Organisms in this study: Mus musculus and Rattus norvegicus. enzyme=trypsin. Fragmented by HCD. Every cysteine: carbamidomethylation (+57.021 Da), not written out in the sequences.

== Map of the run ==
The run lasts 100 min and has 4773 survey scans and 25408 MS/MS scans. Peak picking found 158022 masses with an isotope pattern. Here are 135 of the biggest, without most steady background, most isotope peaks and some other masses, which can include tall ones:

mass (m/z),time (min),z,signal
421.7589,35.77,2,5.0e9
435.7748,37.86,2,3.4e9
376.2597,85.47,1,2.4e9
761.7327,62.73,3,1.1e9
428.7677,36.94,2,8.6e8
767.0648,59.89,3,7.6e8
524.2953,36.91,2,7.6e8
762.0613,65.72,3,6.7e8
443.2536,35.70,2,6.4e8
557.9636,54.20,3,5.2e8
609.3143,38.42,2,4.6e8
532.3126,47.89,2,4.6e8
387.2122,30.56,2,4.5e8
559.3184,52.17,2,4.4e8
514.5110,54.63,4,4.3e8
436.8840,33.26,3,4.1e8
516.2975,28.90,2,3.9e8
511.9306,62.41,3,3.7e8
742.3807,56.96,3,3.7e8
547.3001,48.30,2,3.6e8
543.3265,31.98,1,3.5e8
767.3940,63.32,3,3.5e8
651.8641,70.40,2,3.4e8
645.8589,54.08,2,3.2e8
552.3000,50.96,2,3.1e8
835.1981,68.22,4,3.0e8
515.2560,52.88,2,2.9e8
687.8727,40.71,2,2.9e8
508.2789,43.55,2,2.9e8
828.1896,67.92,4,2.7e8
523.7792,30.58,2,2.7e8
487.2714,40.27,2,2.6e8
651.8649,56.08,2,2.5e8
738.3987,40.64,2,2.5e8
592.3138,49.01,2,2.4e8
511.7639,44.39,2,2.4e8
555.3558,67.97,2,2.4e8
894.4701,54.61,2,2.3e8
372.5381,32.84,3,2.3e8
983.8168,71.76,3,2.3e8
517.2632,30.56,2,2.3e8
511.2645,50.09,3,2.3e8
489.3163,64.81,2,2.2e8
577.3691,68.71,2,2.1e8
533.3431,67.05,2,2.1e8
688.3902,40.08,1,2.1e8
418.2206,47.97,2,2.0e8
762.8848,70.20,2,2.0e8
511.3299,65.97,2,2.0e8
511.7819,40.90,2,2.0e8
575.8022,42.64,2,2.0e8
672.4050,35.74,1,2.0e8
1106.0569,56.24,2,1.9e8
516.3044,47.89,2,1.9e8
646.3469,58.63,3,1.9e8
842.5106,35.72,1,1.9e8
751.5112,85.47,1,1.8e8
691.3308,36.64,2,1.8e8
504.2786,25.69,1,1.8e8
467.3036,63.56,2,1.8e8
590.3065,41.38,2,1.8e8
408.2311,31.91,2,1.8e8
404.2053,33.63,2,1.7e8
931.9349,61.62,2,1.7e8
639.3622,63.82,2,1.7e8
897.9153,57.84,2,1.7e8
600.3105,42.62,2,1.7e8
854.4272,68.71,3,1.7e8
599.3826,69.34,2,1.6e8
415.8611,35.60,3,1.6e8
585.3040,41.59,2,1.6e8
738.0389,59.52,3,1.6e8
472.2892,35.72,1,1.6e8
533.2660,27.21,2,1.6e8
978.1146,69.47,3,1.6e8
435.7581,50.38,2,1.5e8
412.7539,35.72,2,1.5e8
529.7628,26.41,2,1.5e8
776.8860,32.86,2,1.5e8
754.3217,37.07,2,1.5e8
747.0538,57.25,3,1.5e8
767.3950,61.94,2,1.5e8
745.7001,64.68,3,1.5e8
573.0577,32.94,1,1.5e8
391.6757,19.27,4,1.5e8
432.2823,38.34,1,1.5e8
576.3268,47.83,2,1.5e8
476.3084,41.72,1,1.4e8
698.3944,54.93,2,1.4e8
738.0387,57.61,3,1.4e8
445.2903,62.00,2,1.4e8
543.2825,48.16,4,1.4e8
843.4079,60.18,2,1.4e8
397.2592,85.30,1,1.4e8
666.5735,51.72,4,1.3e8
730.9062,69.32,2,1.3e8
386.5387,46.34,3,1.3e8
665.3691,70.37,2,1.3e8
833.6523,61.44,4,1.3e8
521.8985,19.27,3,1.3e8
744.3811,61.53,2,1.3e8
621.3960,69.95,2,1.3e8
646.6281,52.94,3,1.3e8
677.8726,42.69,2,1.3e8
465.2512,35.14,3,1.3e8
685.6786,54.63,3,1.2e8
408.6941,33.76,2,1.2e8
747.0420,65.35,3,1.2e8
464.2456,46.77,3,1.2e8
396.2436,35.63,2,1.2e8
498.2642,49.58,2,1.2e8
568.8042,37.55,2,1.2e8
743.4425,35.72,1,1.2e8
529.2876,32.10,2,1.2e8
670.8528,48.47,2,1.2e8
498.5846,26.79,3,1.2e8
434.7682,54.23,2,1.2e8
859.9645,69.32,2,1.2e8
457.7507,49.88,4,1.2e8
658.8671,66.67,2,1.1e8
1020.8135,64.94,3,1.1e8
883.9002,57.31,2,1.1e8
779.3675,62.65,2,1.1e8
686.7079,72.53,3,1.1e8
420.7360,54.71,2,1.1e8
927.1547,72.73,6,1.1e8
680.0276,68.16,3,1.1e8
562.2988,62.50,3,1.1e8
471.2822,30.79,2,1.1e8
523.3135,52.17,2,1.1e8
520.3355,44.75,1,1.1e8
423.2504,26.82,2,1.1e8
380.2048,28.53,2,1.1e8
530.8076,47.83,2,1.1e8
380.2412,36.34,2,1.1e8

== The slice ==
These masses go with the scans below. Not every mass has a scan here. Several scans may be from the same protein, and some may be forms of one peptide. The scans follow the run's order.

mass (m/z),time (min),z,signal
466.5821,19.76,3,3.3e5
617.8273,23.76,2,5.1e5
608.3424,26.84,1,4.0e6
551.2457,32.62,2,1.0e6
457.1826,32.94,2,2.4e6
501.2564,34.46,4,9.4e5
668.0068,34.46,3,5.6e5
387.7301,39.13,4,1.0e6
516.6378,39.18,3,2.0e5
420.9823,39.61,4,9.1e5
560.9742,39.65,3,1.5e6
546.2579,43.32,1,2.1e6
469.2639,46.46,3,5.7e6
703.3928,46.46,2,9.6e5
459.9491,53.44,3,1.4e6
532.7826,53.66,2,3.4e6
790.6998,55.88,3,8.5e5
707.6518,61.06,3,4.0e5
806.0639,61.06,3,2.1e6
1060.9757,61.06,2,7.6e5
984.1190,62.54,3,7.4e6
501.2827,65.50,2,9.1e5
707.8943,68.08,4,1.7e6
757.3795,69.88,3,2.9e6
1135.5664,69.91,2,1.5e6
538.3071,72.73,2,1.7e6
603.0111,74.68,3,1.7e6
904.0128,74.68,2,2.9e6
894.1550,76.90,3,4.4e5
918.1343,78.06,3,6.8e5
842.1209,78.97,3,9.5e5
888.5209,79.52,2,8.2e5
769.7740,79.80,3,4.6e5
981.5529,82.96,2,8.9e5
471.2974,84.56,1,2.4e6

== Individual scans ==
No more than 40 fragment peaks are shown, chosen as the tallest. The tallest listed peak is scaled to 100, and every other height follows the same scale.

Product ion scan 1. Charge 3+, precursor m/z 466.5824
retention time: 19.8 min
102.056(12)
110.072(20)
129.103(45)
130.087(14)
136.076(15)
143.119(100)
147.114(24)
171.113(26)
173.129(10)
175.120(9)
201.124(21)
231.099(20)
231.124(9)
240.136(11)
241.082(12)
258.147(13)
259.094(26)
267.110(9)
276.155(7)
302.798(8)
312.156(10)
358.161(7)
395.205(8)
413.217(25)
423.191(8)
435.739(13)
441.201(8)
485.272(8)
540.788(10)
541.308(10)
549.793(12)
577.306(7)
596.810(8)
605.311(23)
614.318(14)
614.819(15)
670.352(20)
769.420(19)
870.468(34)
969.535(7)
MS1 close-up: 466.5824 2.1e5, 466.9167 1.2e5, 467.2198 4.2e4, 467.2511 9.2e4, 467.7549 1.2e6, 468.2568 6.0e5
Fragment annotation:
- 147.11: y1
- 276.16: y2
- 413.22: y3
- 541.31: y4
- 670.35: y5
- 769.42: y6
- 870.47: y7
- 435.74: y7 2+
- 969.54: y8
- 485.27: y8 2+
- 549.79: y9 2+
- 614.32: y10 2+
- 171.11: b2
- 129.10: y1-H2O
- 130.09: y1-NH3
- 258.15: y2-H2O
- 395.21: y3-H2O
- 540.79: y9-H2O 2+
- 605.31: y10-H2O 2+
- 143.12: a2
- 173.13: internal VT-CO
- 201.12: internal VT
- 231.10: internal EE-CO
- 241.08: internal EE-H2O
- 259.09: internal EE
- 267.11: internal HE
- 358.16: internal VEE
- 102.06: E immonium
- 110.07: H immonium
- 614.82: y10 2+ M+1
Proposed peptide: AVEEVTVEKHEK
P(correct): 99%
Protein: Tight junction protein ZO-1 (Tjp1, A0A0G2K2P5, Rattus norvegicus)

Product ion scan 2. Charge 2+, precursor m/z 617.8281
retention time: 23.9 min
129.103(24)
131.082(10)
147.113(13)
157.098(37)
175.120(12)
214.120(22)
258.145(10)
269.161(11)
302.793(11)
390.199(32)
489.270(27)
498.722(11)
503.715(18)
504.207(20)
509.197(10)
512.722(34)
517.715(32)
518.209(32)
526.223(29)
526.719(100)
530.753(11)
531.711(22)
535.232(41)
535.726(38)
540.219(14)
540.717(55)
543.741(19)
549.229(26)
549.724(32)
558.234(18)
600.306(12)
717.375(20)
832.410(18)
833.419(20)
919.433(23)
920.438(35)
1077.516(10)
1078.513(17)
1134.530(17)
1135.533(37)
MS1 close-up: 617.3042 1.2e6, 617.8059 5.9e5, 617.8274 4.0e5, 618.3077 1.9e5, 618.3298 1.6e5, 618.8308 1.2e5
Fragment annotation: none
Proposed peptide: no peptide assigned
Part of the spectrum fits: VGGTSDVEVNEK (2+), giving y1 147.11, b2 157.10, b3 214.12, y3 390.20, y4 489.27, y6 717.38, y7 832.41, y8 919.43, y11 1134.53

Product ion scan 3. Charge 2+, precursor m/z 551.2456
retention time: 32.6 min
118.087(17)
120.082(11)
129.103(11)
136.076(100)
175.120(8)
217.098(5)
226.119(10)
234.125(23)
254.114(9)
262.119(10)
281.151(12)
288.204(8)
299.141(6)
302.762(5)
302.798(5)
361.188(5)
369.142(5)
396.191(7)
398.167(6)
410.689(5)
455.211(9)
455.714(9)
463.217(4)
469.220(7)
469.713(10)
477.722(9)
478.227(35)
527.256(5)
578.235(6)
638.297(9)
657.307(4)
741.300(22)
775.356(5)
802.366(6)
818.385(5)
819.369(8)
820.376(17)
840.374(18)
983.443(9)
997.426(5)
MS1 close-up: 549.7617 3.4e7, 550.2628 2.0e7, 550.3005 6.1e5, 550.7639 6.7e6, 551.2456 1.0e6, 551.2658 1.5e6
Fragment annotation:
- 175.12: y1
- 578.24: y4
- 741.30: y5
- 840.37: y6
- 262.12: b2
- 361.19: b3
- 234.13: a2
- 120.08: F immonium
- 136.08: Y immonium
Proposed peptide: NFVYCNER
P(correct): 95%
Protein: Leucine-rich repeat transmembrane protein FLRT2 (Flrt2, Q8BLU0, Mus musculus)

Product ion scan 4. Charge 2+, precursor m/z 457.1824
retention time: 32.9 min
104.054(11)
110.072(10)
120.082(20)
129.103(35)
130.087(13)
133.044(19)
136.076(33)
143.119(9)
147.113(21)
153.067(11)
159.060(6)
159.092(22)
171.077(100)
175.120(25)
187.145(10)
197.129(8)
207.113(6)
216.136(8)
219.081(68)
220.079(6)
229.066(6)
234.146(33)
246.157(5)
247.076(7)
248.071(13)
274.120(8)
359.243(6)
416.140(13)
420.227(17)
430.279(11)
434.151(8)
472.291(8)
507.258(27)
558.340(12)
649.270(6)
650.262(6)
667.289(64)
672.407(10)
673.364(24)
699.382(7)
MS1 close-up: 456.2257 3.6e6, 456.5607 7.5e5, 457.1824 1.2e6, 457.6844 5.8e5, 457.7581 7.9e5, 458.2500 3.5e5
Fragment annotation:
- 147.11: y1
- 234.15: y2
- 420.23: y3
- 507.26: y4
- 667.29: y5
- 247.08: b2
- 129.10: y1-H2O
- 130.09: y1-NH3
- 216.14: y2-H2O
- 650.26: y5-NH3
- 229.07: b2-H2O
- 219.08: a2
- 248.07: internal CS
- 274.12: internal SW
- 416.14: internal CSW-H2O
- 434.15: internal CSW
- 104.05: M immonium
- 133.04: C(cam) immonium
- 159.09: W immonium
Proposed peptide: DMCSWSK
P(correct): 99%
Protein: Unconventional myosin-Va (Myo5a, Q9QYF3, Rattus norvegicus)

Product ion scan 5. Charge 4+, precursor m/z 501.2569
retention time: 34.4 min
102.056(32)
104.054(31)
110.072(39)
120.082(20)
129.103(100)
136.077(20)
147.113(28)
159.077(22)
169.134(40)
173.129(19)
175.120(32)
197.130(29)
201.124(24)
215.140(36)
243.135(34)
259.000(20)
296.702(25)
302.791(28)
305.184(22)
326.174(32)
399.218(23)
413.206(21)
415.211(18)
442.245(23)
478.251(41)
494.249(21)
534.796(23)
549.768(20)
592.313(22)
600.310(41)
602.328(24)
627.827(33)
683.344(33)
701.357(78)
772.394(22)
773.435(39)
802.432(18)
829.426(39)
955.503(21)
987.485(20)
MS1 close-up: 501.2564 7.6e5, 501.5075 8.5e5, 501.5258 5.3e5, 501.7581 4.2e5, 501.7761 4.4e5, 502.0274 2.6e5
Fragment annotation:
- 147.11: y1
- 305.18: y3
- 442.25: y4
- 600.31: y6
- 701.36: y7
- 772.39: y8
- 829.43: y9
- 415.21: y9 2+
- 987.49: y11
- 494.25: y11 2+
- 129.10: y1-H2O
- 683.34: y7-H2O
- 549.77: y12-H2O 2+
- 326.17: internal PVE
- 413.21: internal PVES
- 102.06: E immonium
- 104.05: M immonium
- 110.07: H immonium
Proposed peptide: TKPVESMLEGTGATSAHGTK
P(correct): 90%
Protein: Solute carrier family 7, member 14 (Slc7a14, D3ZSU3, Rattus norvegicus)

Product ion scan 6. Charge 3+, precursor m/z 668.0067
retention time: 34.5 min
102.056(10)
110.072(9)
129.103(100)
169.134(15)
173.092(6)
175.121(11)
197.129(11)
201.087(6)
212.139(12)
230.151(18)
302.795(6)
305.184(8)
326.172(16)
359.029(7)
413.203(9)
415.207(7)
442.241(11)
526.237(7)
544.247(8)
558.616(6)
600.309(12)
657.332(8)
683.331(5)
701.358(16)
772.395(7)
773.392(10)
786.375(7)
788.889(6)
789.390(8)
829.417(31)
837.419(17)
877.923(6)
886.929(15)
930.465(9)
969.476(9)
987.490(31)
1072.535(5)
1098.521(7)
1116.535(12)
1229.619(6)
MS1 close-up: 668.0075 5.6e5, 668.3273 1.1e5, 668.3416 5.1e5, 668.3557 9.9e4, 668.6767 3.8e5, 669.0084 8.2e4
The same neutral mass as scan 5, in a different charge state and at about the same time. Recurring here: scan 5's y3, y4, y6, y7, y8, y9, y9 2+ and y11.
Fragment annotation:
- 305.18: y3
- 442.24: y4
- 600.31: y6
- 701.36: y7
- 772.40: y8
- 829.42: y9
- 415.21: y9 2+
- 930.47: y10
- 987.49: y11
- 1116.54: y12
- 1229.62: y13
- 886.93: y18 2+
- 230.15: b2
- 773.39: b7
- 1072.54: b10
- 877.92: b18 2+
- 129.10: y1-H2O
- 969.48: y11-H2O
- 1098.52: y12-H2O
- 212.14: b2-H2O
- 169.13: internal PV-CO
- 173.09: internal AT
- 197.13: internal PV
- 326.17: internal PVE
- 413.20: internal PVES
- 544.25: internal PVESM
- 657.33: internal PVESML
- 102.06: E immonium
- 110.07: H immonium
Proposed peptide: TKPVESMLEGTGATSAHGTK
P(correct): 99%
Protein: Solute carrier family 7, member 14 (Slc7a14, D3ZSU3, Rattus norvegicus)

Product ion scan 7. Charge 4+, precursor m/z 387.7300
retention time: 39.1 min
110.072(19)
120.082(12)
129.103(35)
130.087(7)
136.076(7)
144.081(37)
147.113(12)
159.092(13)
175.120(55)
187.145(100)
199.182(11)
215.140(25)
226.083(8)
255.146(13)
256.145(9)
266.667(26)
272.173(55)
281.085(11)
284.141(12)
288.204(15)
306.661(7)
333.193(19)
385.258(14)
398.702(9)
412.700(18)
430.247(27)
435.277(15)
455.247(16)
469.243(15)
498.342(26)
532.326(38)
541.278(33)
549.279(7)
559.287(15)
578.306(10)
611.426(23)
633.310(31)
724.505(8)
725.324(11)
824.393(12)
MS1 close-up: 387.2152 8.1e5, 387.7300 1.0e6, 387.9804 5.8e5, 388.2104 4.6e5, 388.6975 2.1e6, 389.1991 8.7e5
Fragment annotation:
- 175.12: y1
- 272.17: y2
- 385.26: y3
- 498.34: y4
- 611.43: y5
- 724.51: y6
- 824.39: b7
- 412.70: b7 2+
- 469.24: b8 2+
- 255.15: y2-NH3
- 110.07: H immonium
Proposed peptide: VSKEQDHIIIIPR
P(correct): 99%
Protein: Gamma-adducin (Add3, Q62847, Rattus norvegicus)

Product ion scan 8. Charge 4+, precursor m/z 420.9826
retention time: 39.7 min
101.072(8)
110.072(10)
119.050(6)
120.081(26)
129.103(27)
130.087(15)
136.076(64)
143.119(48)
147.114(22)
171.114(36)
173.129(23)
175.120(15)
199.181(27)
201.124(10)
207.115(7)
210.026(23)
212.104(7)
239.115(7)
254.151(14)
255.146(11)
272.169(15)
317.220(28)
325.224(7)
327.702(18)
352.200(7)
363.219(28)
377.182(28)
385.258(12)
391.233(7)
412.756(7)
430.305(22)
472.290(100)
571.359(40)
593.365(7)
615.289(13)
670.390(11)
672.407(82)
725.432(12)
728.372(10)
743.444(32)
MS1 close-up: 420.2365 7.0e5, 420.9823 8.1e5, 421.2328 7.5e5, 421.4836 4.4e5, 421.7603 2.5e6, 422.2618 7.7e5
Fragment annotation:
- 147.11: y1
- 317.22: y3
- 430.31: y4
- 593.37: y5
- 352.20: y13 4+
- 129.10: y1-H2O
- 130.09: y1-NH3
- 101.07: Q immonium
- 136.08: Y immonium
Proposed peptide: M[+15.9949]KDKGEIAQAYIGLK
P(correct): 90%
Protein: Unconventional myosin-Va (Myo5a, Q9QYF3, Rattus norvegicus)
Further peaks fit a co-eluting peptide: VATVSLPR (2+), giving b2 171.11, y1 175.12, y3 385.26, y4 472.29, y5 571.36, y6 672.41, y7 743.44

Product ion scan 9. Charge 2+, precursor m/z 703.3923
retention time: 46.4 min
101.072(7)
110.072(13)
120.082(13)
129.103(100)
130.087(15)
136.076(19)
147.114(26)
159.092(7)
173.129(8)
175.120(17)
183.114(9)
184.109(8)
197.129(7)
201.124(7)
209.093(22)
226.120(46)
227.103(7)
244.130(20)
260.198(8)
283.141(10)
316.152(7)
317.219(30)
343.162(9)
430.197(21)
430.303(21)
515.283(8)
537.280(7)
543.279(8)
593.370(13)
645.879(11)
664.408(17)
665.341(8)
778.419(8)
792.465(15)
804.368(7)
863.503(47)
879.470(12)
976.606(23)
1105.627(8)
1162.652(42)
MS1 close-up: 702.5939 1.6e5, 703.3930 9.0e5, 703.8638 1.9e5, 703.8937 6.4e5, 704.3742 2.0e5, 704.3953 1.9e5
Compared with scan 8, this peptide measures about 275.13 Da lighter. Shared peaks include scan 8's y1, y3, y4 and y5.
Fragment annotation:
- 147.11: y1
- 260.20: y2
- 317.22: y3
- 430.30: y4
- 593.37: y5
- 664.41: y6
- 792.47: y7
- 863.50: y8
- 1105.63: y10
- 1162.65: y11
- 645.88: y12 2+
- 244.13: b2
- 430.20: b4
- 543.28: b5
- 129.10: y1-H2O
- 130.09: y1-NH3
- 226.12: b2-H2O
- 227.10: b2-NH3
- 283.14: b3-H2O
- 515.28: a5
- 101.07: Q immonium
- 136.08: Y immonium
Proposed peptide: DKGEIAQAYIGLK
P(correct): 99%
Protein: Unconventional myosin-Va (Myo5a, Q9QYF3, Rattus norvegicus)

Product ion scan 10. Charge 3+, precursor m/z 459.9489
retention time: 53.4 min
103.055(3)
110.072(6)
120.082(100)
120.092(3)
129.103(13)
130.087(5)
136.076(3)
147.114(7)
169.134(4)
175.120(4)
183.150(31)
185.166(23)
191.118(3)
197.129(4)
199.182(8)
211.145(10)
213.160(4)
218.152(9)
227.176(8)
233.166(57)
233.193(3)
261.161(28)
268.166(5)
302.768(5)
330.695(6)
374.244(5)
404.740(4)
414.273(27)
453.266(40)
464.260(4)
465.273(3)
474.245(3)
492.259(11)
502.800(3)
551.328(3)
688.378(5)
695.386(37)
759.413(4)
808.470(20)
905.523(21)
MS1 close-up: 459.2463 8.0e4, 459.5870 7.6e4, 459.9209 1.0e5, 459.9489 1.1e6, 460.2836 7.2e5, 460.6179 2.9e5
Fragment annotation:
- 147.11: y1
- 218.15: y2
- 414.27: y4
- 551.33: y5
- 695.39: y7
- 808.47: y8
- 404.74: y8 2+
- 905.52: y9
- 453.27: y9 2+
- 502.80: y10 2+
- 261.16: b2
- 374.24: b3
- 129.10: y1-H2O
- 130.09: y1-NH3
- 233.17: a2
- 169.13: internal VP-CO
- 183.15: internal PL-CO
- 185.17: internal IV-CO
- 197.13: internal VP
- 199.18: internal LI-CO
- 211.15: internal PL
- 213.16: internal IV
- 227.18: internal LI
- 268.17: internal PLG
- 492.26: internal PLGSH
- 110.07: H immonium
- 120.08: F immonium
Proposed peptide: FLIVPLGSHPVAK
P(correct): 99%
Protein: Phosphofurin acidic cluster sorting protein 1 (Pacs1, O88588, Rattus norvegicus)

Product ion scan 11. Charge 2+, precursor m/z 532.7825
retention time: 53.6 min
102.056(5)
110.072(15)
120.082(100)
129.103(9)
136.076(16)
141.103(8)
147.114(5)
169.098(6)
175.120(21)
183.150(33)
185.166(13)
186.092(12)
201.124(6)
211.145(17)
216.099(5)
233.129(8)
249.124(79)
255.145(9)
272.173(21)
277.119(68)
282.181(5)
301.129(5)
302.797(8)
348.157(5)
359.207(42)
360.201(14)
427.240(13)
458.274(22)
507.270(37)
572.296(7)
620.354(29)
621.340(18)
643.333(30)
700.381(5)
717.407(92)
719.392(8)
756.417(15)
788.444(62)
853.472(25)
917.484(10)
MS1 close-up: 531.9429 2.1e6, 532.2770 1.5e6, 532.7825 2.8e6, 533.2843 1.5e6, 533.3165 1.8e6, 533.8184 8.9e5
Fragment annotation:
- 175.12: y1
- 360.20: y3
- 507.27: y4
- 620.35: y5
- 717.41: y6
- 359.21: y6 2+
- 788.44: y7
- 917.48: y8
- 277.12: b2
- 348.16: b3
- 700.38: y6-NH3
- 249.12: a2
- 141.10: internal AP-CO
- 169.10: internal AP
- 183.15: internal PL-CO
- 211.15: internal PL
- 282.18: internal APL
- 102.06: E immonium
- 120.08: F immonium
Proposed peptide: FEAPLFNAR
P(correct): 99%
Protein: NADH-ubiquinone oxidoreductase 75 kDa subunit, mitochondrial (Ndufs1, Q66HF1, Rattus norvegicus)

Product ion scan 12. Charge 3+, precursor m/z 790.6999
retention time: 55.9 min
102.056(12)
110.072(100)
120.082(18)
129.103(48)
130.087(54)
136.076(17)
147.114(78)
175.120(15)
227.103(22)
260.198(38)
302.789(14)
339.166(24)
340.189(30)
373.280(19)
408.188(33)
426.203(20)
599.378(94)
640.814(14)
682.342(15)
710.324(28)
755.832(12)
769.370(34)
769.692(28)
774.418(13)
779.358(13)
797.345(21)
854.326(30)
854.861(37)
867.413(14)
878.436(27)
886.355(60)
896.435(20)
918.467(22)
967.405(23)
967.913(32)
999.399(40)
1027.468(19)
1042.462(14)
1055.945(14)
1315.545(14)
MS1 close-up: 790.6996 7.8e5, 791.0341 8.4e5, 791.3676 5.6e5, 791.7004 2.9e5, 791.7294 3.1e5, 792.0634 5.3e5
Fragment annotation:
- 147.11: y1
- 260.20: y2
- 373.28: y3
- 599.38: y5
- 918.47: y8
- 339.17: b3
- 426.20: b4
- 710.32: b6
- 797.35: b7
- 896.44: b8
- 1027.47: b9
- 1315.55: b11
- 886.36: b15 2+
- 999.40: b17 2+
- 1055.95: b18 2+
- 129.10: y1-H2O
- 130.09: y1-NH3
- 408.19: b4-H2O
- 779.36: b7-H2O
- 227.10: internal PE
- 340.19: internal PEL
- 102.06: E immonium
- 110.07: H immonium
- 120.08: F immonium
Proposed peptide: [-17.0265]-QLNSFHSVMCQHGM[+15.9949]DPELIK
P(correct): 99%
Protein: Unconventional myosin-Va (Myo5a, Q9QYF3, Rattus norvegicus)

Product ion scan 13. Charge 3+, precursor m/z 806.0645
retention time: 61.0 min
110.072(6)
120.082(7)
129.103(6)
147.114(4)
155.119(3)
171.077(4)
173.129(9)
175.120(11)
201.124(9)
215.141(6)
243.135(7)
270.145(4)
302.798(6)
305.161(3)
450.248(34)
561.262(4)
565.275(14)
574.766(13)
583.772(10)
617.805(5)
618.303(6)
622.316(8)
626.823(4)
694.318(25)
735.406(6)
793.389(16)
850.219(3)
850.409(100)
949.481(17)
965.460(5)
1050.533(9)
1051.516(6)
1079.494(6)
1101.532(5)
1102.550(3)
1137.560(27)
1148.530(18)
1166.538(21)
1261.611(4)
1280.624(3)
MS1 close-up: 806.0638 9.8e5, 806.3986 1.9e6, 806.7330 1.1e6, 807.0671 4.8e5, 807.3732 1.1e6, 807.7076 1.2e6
Fragment annotation:
- 175.12: y1
- 450.25: y4
- 565.28: y5
- 694.32: y6
- 793.39: y7
- 850.41: y8
- 949.48: y9
- 1050.53: y10
- 1137.56: y11
- 243.14: b2
- 622.32: b5
- 735.41: b6
- 965.46: b8
- 1166.54: b10
- 583.77: b10 2+
- 305.16: y2-NH3
- 1148.53: b10-H2O
- 574.77: b10-H2O 2+
- 1261.61: b11-H2O
- 215.14: a2
- 173.13: internal SI-CO
- 201.12: internal SI
- 110.07: H immonium
- 120.08: F immonium
Proposed peptide: LEELHLDDNSISTVGVEDGAFR
P(correct): 99%
Protein: Leucine-rich repeat transmembrane protein FLRT2 (Flrt2, Q8BLU0, Mus musculus)

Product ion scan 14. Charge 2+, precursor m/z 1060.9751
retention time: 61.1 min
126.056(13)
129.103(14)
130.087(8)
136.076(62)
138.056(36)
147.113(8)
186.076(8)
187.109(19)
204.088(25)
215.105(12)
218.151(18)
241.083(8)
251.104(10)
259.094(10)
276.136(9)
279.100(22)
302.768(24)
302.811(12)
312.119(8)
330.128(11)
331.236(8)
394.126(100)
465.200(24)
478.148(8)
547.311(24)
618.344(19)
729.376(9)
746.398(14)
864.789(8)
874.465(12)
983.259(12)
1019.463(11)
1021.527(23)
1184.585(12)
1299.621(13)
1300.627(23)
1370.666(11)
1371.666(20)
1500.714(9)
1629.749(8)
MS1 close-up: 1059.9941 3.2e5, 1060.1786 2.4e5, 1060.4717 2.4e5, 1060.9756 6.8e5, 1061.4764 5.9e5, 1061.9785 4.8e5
Fragment annotation:
- 147.11: y1
- 218.15: y2
- 331.24: y3
- 547.31: y5
- 618.34: y6
- 746.40: y7
- 874.47: y8
- 1021.53: y9
- 1184.59: y10
- 1299.62: y11
- 1370.67: y12
- 279.10: b2
- 394.13: b3
- 129.10: y1-H2O
- 130.09: y1-NH3
- 729.38: y7-NH3
- 251.10: a2
- 187.11: internal DV-CO
- 215.11: internal DV
- 241.08: internal EE-H2O
- 259.09: internal EE
- 276.14: internal FQ
- 330.13: internal DDV
- 136.08: Y immonium
Proposed peptide: YDDVEEAN[+0.9840]YFQQASELAK
P(correct): 90%
Protein: NADH-ubiquinone oxidoreductase 75 kDa subunit, mitochondrial (Ndufs1, Q66HF1, Rattus norvegicus)

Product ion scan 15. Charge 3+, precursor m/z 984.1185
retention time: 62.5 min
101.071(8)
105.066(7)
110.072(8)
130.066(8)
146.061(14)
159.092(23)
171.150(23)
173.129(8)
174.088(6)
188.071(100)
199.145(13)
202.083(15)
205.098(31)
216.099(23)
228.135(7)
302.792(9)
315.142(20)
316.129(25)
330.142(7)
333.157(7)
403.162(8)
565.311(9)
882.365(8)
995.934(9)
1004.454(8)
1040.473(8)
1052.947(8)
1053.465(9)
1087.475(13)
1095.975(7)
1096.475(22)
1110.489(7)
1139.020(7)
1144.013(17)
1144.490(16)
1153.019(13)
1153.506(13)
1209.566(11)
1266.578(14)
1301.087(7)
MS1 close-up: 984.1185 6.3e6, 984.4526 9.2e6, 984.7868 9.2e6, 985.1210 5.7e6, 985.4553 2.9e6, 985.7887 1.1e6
Fragment annotation: none
Proposed peptide: no confident match

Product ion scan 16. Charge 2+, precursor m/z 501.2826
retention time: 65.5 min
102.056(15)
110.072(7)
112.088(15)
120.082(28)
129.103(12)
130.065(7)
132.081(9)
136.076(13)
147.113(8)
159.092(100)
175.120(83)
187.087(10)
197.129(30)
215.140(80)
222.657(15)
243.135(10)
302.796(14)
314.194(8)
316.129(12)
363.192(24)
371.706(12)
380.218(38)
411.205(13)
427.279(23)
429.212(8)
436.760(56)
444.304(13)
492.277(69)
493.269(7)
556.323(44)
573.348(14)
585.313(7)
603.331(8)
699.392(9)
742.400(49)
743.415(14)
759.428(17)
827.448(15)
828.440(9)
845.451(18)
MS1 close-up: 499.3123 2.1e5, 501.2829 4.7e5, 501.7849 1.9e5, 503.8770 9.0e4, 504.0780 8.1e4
Fragment annotation:
- 175.12: y1
- 444.30: y3
- 573.35: y4
- 759.43: y5
- 380.22: y5 2+
- 243.14: b2
- 429.21: b3
- 827.45: b6
- 427.28: y3-NH3
- 556.32: y4-NH3
- 742.40: y5-NH3
- 371.71: y5-NH3 2+
- 411.21: b3-H2O
- 215.14: a2
- 492.28: parent-H2O 2+
- 316.13: internal EW
- 585.31: internal WERL
- 102.06: E immonium
- 112.09: R-NH3 immonium
- 159.09: W immonium
Proposed peptide: LEWERLR
P(correct): 40%
Other candidates: LEWERIR 40%; ELWLERR 5%; none of these 15%
Protein: Intersectin-2 (Itsn2, Q9Z0R6, Mus musculus), if the peptide is right

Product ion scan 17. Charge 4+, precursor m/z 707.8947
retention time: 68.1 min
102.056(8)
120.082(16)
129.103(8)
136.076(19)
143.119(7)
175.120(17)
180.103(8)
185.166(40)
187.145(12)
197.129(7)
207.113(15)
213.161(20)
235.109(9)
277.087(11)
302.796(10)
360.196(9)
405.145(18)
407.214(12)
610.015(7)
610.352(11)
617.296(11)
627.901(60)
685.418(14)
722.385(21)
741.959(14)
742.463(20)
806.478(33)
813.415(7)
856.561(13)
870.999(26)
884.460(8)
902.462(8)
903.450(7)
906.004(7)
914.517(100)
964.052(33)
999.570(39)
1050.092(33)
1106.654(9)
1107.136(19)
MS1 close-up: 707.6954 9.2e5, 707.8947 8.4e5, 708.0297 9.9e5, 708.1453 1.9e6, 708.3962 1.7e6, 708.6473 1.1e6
Fragment annotation:
- 175.12: y1
- 627.90: y10 2+
- 685.42: y11 2+
- 741.96: y12 2+
- 806.48: y13 2+
- 871.00: y14 2+
- 914.52: y15 2+
- 610.02: y15 3+
- 964.05: y16 2+
- 999.57: y17 2+
- 1050.09: y18 2+
- 213.16: b2
- 360.20: b3
- 617.30: b5
- 902.46: b8
- 906.00: y15-NH3 2+
- 813.42: b7-H2O
- 884.46: b8-H2O
- 185.17: a2
- 277.09: internal M[+15.9949]E
- 405.15: internal M[+15.9949]EQ
- 102.06: E immonium
- 610.35: y15 3+ M+1
- 742.46: y12 2+ M+1
Proposed peptide: VLM[+15.9949]EQLTAVSEELDVRKEEVLILR
P(correct): 99%
Protein: Unconventional myosin-Va (Myo5a, Q9QYF3, Rattus norvegicus)

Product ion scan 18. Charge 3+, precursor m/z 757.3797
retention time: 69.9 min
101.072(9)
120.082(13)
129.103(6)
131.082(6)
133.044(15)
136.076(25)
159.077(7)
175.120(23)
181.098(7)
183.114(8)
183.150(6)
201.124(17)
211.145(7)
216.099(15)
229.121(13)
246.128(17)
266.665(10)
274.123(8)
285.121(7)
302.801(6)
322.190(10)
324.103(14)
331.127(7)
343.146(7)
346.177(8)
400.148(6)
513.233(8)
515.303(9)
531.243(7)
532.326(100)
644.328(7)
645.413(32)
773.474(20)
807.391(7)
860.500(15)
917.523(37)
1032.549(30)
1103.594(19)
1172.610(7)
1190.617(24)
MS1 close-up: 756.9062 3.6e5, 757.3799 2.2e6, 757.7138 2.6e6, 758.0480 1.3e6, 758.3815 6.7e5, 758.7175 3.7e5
Fragment annotation:
- 175.12: y1
- 322.19: y2
- 532.33: y4
- 266.67: y4 2+
- 645.41: y5
- 773.47: y6
- 860.50: y7
- 917.52: y8
- 1032.55: y9
- 1103.59: y10
- 1190.62: y11
- 229.12: b2
- 531.24: b5
- 644.33: b6
- 807.39: b7
- 515.30: y4-NH3
- 1172.61: y11-H2O
- 513.23: b5-H2O
- 201.12: a2
- 131.08: internal SA-CO
- 159.08: internal SA
- 183.15: internal LP-CO
- 211.15: internal LP
- 216.10: internal SQ
- 246.13: internal CI-CO
- 274.12: internal CI
- 324.10: internal YC
- 331.13: internal DSQ
- 101.07: Q immonium
- 120.08: F immonium
- 133.04: C(cam) immonium
- 136.08: Y immonium
Proposed peptide: LDSQSLYCISADGSQLPLFR
P(correct): 99%
Protein: NT-3 growth factor receptor (Ntrk3, Q6VNS1, Mus musculus)

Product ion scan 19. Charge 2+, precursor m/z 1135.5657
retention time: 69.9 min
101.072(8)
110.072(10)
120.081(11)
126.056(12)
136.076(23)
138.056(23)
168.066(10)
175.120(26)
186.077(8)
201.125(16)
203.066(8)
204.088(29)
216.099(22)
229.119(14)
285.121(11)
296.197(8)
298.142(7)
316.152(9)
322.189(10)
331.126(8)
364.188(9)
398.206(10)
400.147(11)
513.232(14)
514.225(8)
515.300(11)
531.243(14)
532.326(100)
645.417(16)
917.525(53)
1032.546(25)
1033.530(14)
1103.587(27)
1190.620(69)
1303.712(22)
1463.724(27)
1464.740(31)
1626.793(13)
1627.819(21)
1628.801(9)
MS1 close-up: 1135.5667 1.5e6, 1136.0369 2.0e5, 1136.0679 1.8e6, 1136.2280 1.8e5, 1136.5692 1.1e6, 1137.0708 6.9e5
The same neutral mass as scan 18, at another charge and at about the same time. Shared peaks include that scan's y1, y2, y4, y5, y8, y9, y10 and y11.
Fragment annotation:
- 175.12: y1
- 322.19: y2
- 532.33: y4
- 645.42: y5
- 917.53: y8
- 1032.55: y9
- 1103.59: y10
- 1190.62: y11
- 1303.71: y12
- 1463.72: y13
- 1626.79: y14
- 229.12: b2
- 316.15: b3
- 531.24: b5
- 515.30: y4-NH3
- 298.14: b3-H2O
- 513.23: b5-H2O
- 201.13: a2
- 203.07: internal DS
- 216.10: internal SQ
- 331.13: internal DSQ
- 364.19: internal SLY
- 101.07: Q immonium
- 120.08: F immonium
- 136.08: Y immonium
- 1464.74: y13 M+1
Proposed peptide: LDSQSLYCISADGSQLPLFR
P(correct): 99%
Protein: NT-3 growth factor receptor (Ntrk3, Q6VNS1, Mus musculus)

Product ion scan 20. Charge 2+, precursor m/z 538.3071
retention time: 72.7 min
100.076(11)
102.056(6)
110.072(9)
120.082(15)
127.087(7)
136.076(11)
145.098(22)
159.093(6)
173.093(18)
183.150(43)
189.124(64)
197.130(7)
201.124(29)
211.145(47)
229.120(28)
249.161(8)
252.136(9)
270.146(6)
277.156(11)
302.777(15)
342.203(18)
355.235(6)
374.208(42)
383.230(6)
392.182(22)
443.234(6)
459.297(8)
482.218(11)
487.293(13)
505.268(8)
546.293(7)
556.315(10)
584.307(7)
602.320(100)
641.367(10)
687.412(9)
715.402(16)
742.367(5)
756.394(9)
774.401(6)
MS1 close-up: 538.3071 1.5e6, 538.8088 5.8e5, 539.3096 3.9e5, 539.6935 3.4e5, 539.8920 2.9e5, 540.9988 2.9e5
Fragment annotation:
- 189.12: y2
- 173.09: b2
- 270.15: b3
- 383.23: b4
- 546.29: b5
- 774.40: b7
- 252.14: b3-H2O
- 641.37: b6-H2O
- 756.39: b7-H2O
- 145.10: a2
- 355.24: a4
- 342.20: internal LDI
- 374.21: internal PIY
- 392.18: internal YLD
- 487.29: internal PIYL
- 505.27: internal IYLD
- 602.32: internal PIYLD
- 715.40: internal PIYLDI
- 136.08: Y immonium
Proposed peptide: ATPIYLDILG
P(correct): 99%
Protein: NT-3 growth factor receptor (Ntrk3, Q6VNS1, Mus musculus)

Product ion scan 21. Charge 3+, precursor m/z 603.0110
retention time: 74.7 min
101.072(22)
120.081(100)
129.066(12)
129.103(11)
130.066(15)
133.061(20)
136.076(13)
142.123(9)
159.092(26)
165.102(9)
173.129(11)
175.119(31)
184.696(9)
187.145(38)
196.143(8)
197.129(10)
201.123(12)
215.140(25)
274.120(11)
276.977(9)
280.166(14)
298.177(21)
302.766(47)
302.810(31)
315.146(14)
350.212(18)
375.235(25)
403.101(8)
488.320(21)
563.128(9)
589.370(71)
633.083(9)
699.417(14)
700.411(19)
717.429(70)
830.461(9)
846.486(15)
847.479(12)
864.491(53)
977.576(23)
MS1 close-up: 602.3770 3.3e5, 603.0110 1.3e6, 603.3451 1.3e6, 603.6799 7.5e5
Fragment annotation:
- 175.12: y1
- 375.24: y3
- 488.32: y4
- 589.37: y5
- 717.43: y6
- 864.49: y7
- 977.58: y8
- 847.48: y14 2+
- 215.14: b2
- 699.42: y6-H2O
- 700.41: y6-NH3
- 350.21: y6-H2O 2+
- 846.49: y7-H2O
- 197.13: b2-H2O
- 298.18: b3-H2O
- 187.15: a2
- 173.13: internal LS-CO
- 201.12: internal LS
- 274.12: internal SW
- 315.15: internal WQ
- 101.07: Q immonium
- 120.08: F immonium
- 159.09: W immonium
Proposed peptide: LTTLSWQLFQTLSLR
P(correct): 99%
Protein: NT-3 growth factor receptor (Ntrk3, Q6VNS1, Mus musculus)

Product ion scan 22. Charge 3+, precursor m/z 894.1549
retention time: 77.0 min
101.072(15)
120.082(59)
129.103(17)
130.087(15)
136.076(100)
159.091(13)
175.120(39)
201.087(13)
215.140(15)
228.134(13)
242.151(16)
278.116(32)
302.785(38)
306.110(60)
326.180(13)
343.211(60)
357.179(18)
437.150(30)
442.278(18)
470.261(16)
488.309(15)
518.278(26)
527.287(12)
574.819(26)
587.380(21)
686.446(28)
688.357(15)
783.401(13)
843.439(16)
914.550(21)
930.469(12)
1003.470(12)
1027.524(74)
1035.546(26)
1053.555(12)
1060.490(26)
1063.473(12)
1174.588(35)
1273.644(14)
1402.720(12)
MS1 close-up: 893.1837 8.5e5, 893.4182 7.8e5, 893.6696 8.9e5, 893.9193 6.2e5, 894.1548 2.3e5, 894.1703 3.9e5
Fragment annotation:
- 175.12: y1
- 783.40: y6
- 930.47: y7
- 1027.52: y8
- 1174.59: y9
- 1273.64: y10
- 1053.56: b10
- 1035.55: b10-H2O
- 228.13: a3
- 357.18: internal DQI
- 470.26: internal DQIL
- 101.07: Q immonium
- 120.08: F immonium
- 136.08: Y immonium
Proposed peptide: TPGDQILNLTILQVFPFTYESKR
P(correct): 90%
Protein: Phospholipid-transporting ATPase (Atp9a, A0A8I6GI47, Rattus norvegicus)

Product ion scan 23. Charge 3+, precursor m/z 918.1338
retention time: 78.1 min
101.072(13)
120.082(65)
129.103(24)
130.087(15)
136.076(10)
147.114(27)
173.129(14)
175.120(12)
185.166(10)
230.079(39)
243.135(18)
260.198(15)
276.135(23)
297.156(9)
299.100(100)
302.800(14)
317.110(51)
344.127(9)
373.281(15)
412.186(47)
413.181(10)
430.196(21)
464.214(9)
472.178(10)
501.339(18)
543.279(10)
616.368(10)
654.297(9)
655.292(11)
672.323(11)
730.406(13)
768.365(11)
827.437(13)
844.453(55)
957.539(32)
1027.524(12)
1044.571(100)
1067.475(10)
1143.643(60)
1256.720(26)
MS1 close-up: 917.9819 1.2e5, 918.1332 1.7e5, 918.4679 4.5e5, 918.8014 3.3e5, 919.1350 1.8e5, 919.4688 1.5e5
Fragment annotation:
- 147.11: y1
- 260.20: y2
- 373.28: y3
- 501.34: y4
- 616.37: y5
- 730.41: y6
- 844.45: y7
- 957.54: y8
- 1044.57: y9
- 1143.64: y10
- 1256.72: y11
- 230.08: b2
- 317.11: b3
- 430.20: b4
- 543.28: b5
- 672.32: b6
- 129.10: y1-H2O
- 130.09: y1-NH3
- 827.44: y7-NH3
- 299.10: b3-H2O
- 412.19: b4-H2O
- 655.29: b6-NH3
- 243.14: internal LE
- 276.14: internal FQ
- 464.21: internal TSFQ
- 472.18: internal NNDQ
- 101.07: Q immonium
- 120.08: F immonium
Proposed peptide: DNSILEMTETSFQIVSLNNDQLLK
P(correct): 99%
Protein: Leucine-rich repeat transmembrane protein FLRT2 (Flrt2, Q8BLU0, Mus musculus)

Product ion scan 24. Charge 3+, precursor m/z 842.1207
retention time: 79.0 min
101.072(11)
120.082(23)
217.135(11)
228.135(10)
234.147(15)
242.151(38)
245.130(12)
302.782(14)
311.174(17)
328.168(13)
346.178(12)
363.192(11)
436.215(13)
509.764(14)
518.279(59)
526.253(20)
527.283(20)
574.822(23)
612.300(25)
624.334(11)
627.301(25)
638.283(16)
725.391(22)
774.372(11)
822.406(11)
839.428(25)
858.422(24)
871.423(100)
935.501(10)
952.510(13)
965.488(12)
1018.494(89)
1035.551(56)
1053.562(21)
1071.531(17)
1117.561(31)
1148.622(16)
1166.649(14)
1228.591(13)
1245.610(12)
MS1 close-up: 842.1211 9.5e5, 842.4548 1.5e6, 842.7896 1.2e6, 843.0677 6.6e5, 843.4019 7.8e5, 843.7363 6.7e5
Compared with scan 22, the neutral mass is about 156.10 Da lighter. Shared peaks include scan 22's b10. Moved by the same mass: scan 22's y6 to 627.30 (y5 here), y7 to 774.37 (y6 here), y8 to 871.42 (y7 here), y9 to 1018.49 (y8 here), y10 to 1117.56 (y9 here).
Fragment annotation:
- 234.15: y2
- 363.19: y3
- 526.25: y4
- 627.30: y5
- 774.37: y6
- 871.42: y7
- 436.22: y7 2+
- 1018.49: y8
- 1117.56: y9
- 1245.61: y10
- 612.30: b6
- 725.39: b7
- 839.43: b8
- 952.51: b9
- 1053.56: b10
- 1166.65: b11
- 1228.59: y10-NH3
- 822.41: b8-NH3
- 1035.55: b10-H2O
- 1148.62: b11-H2O
- 228.14: a3
- 217.14: internal FP-CO
- 242.15: internal QI
- 245.13: internal FP
- 328.17: internal PFT-H2O
- 346.18: internal PFT
- 624.33: internal PGDQIL
- 638.28: internal PFTYE
- 101.07: Q immonium
- 120.08: F immonium
Proposed peptide: TPGDQILNLTILQVFPFTYESK
P(correct): 98%
Protein: Phospholipid-transporting ATPase (Atp9a, A0A8I6GI47, Rattus norvegicus)

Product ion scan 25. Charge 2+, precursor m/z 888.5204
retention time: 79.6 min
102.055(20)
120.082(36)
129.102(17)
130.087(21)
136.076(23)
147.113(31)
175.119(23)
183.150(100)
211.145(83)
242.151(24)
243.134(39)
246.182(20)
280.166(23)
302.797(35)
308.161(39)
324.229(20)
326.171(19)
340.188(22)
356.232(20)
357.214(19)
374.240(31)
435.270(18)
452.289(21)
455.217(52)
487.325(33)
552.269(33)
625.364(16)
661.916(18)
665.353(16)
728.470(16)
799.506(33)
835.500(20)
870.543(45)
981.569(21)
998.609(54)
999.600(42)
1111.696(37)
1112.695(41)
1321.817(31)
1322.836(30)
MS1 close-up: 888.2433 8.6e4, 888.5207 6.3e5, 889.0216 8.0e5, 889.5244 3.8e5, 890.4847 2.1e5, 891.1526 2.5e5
Fragment annotation:
- 147.11: y1
- 246.18: y2
- 374.24: y3
- 487.33: y4
- 728.47: y6
- 799.51: y7
- 870.54: y8
- 998.61: y9
- 1111.70: y10
- 1321.82: y12
- 326.17: b3
- 455.22: b4
- 552.27: b5
- 665.35: b6
- 129.10: y1-H2O
- 130.09: y1-NH3
- 356.23: y3-H2O
- 357.21: y3-NH3
- 981.57: y9-NH3
- 308.16: b3-H2O
- 183.15: internal PL-CO
- 211.15: internal PL
- 242.15: internal IQ
- 243.13: internal LE
- 324.23: internal PLI
- 340.19: internal LEP
- 452.29: internal PLIQ
- 102.06: E immonium
- 1112.70: y10 M+1
Proposed peptide: [-18.0106]-ETLEPLIQAAQLLQVK
P(correct): 75%
Other candidates: none of these 25%
Protein: Unconventional myosin-Va (Myo5a, Q9QYF3, Rattus norvegicus), if the peptide is right

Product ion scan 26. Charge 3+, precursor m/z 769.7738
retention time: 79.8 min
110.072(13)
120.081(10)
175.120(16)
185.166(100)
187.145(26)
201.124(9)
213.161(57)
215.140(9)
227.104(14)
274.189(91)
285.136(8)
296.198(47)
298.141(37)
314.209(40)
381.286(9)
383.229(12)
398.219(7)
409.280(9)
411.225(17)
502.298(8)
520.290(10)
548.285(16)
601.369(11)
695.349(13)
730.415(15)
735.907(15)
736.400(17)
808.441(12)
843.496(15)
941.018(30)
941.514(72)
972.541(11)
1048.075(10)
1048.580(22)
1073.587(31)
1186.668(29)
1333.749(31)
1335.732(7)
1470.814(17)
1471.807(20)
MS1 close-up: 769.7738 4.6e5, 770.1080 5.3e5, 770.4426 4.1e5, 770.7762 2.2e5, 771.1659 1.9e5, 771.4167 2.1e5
Fragment annotation:
- 175.12: y1
- 274.19: y2
- 502.30: y4
- 601.37: y5
- 730.42: y6
- 843.50: y7
- 972.54: y8
- 1073.59: y9
- 1186.67: y10
- 1333.75: y11
- 1470.81: y12
- 735.91: y12 2+
- 941.02: y16 2+
- 1048.08: y18 2+
- 213.16: b2
- 314.21: b3
- 296.20: b3-H2O
- 409.28: b4-H2O
- 185.17: a2
- 187.15: internal TL-CO
- 201.12: internal VT
- 215.14: internal TL
- 227.10: internal PE
- 285.14: internal HF
- 298.14: internal PEA
- 398.22: internal IHF
- 411.23: internal LPEA
- 548.29: internal PEAIH
- 110.07: H immonium
- 120.08: F immonium
- 1048.58: y18 2+ M+1
- 1471.81: y12 M+1
Proposed peptide: LVTLPEAIHFLTEIEVLDVR
P(correct): 99%
Protein: Protein flightless-1 homolog (Flii, Q5RKI5, Rattus norvegicus)

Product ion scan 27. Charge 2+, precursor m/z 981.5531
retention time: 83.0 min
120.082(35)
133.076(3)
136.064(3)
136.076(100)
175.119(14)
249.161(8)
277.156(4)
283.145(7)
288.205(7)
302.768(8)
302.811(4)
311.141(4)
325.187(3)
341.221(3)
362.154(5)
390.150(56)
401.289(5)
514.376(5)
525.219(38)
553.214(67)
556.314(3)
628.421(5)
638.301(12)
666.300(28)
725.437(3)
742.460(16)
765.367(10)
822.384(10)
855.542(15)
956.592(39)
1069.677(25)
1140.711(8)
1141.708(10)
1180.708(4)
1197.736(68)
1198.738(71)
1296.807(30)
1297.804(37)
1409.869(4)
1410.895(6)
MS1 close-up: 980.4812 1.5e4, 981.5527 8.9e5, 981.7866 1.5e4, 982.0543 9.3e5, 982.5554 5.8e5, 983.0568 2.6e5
Fragment annotation:
- 175.12: y1
- 288.21: y2
- 401.29: y3
- 514.38: y4
- 628.42: y5
- 742.46: y6
- 855.54: y7
- 956.59: y8
- 1069.68: y9
- 1140.71: y10
- 1197.74: y11
- 1296.81: y12
- 390.15: b3
- 553.21: b4
- 666.30: b5
- 765.37: b6
- 822.38: b7
- 725.44: y6-NH3
- 1180.71: y11-NH3
- 362.15: a3
- 525.22: a4
- 638.30: a5
- 249.16: internal YI-CO
- 277.16: internal YI
- 283.15: internal FY-CO
- 311.14: internal FY
- 341.22: internal NLL
- 120.08: F immonium
- 136.08: Y immonium
- 1141.71: y10 M+1
- 1198.74: y11 M+1
- 1297.80: y12 M+1
Proposed peptide: [-17.0265]-QMFYIVGAITLNNLLLR
P(correct): 99%
Protein: Unconventional myosin-Va (Myo5a, Q9QYF3, Rattus norvegicus)

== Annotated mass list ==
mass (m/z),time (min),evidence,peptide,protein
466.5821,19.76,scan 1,AVEEVTVEKHEK,Tjp1
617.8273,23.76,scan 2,no label,-
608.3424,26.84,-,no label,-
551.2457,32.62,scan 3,NFVYCNER,Flrt2
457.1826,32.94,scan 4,DMCSWSK,Myo5a
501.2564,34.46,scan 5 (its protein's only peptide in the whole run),TKPVESMLEGTGATSAHGTK,Slc7a14 (rests on one peptide)
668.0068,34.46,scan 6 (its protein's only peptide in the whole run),TKPVESMLEGTGATSAHGTK,Slc7a14 (rests on one peptide)
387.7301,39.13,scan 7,VSKEQDHIIIIPR,Add3
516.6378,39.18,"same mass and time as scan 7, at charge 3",VSKEQDHIIIIPR,Add3
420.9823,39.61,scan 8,M[+15.9949]KDKGEIAQAYIGLK,Myo5a
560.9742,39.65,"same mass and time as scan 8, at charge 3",M[+15.9949]KDKGEIAQAYIGLK,Myo5a
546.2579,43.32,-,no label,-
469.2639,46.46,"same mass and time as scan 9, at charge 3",DKGEIAQAYIGLK,Myo5a
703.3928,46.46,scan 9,DKGEIAQAYIGLK,Myo5a
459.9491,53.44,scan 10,FLIVPLGSHPVAK,Pacs1
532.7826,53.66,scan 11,FEAPLFNAR,Ndufs1
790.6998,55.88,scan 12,[-17.0265]-QLNSFHSVMCQHGM[+15.9949]DPELIK,Myo5a
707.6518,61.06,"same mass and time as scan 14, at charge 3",YDDVEEAN[+0.9840]YFQQASELAK,Ndufs1
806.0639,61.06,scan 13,LEELHLDDNSISTVGVEDGAFR,Flrt2
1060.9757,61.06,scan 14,YDDVEEAN[+0.9840]YFQQASELAK,Ndufs1
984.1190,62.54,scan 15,no label,-
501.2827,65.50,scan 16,LEWERLR (only a guess),"Itsn2, if the peptide is right"
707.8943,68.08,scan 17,VLM[+15.9949]EQLTAVSEELDVRKEEVLILR,Myo5a
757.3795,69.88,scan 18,LDSQSLYCISADGSQLPLFR,Ntrk3
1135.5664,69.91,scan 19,LDSQSLYCISADGSQLPLFR,Ntrk3
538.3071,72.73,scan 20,ATPIYLDILG,Ntrk3
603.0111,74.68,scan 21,LTTLSWQLFQTLSLR,Ntrk3
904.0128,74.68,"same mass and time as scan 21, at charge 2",LTTLSWQLFQTLSLR,Ntrk3
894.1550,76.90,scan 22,TPGDQILNLTILQVFPFTYESKR,Atp9a
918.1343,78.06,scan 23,DNSILEMTETSFQIVSLNNDQLLK,Flrt2
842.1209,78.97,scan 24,TPGDQILNLTILQVFPFTYESK,Atp9a
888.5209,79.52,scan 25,[-18.0106]-ETLEPLIQAAQLLQVK (uncertain),"Myo5a, if the peptide is right"
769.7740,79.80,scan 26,LVTLPEAIHFLTEIEVLDVR,Flii
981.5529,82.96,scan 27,[-17.0265]-QMFYIVGAITLNNLLLR,Myo5a
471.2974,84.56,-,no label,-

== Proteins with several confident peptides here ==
- Scans 3, 13 and 23: 3 peptides of Leucine-rich repeat transmembrane protein FLRT2 (Flrt2, Q8BLU0, Mus musculus). These scans cover residues 45-52, 135-156 and 596-619 of its 660 residues.
- Scans 4, 8, 9, 12, 17 and 27: 6 peptides of Unconventional myosin-Va (Myo5a, Q9QYF3, Rattus norvegicus). These scans cover residues 1247-1270, 1302-1316, 1640-1659, 1664-1680 and 1682-1688 of its 1828 residues. Scan 25 may belong here too.
- Scans 11 and 14: 2 peptides of NADH-ubiquinone oxidoreductase 75 kDa subunit, mitochondrial (Ndufs1, Q66HF1, Rattus norvegicus). These scans cover residues 409-417 and 656-673 of its 727 residues.
- Scans 18, 19, 20 and 21: 3 peptides of NT-3 growth factor receptor (Ntrk3, Q6VNS1, Mus musculus). These scans cover residues 139-153, 182-201 and 816-825 of its 825 residues.
- Scans 22 and 24: 2 peptides of Phospholipid-transporting ATPase (Atp9a, A0A8I6GI47, Rattus norvegicus). These scans cover residues 586-608 of its 1105 residues.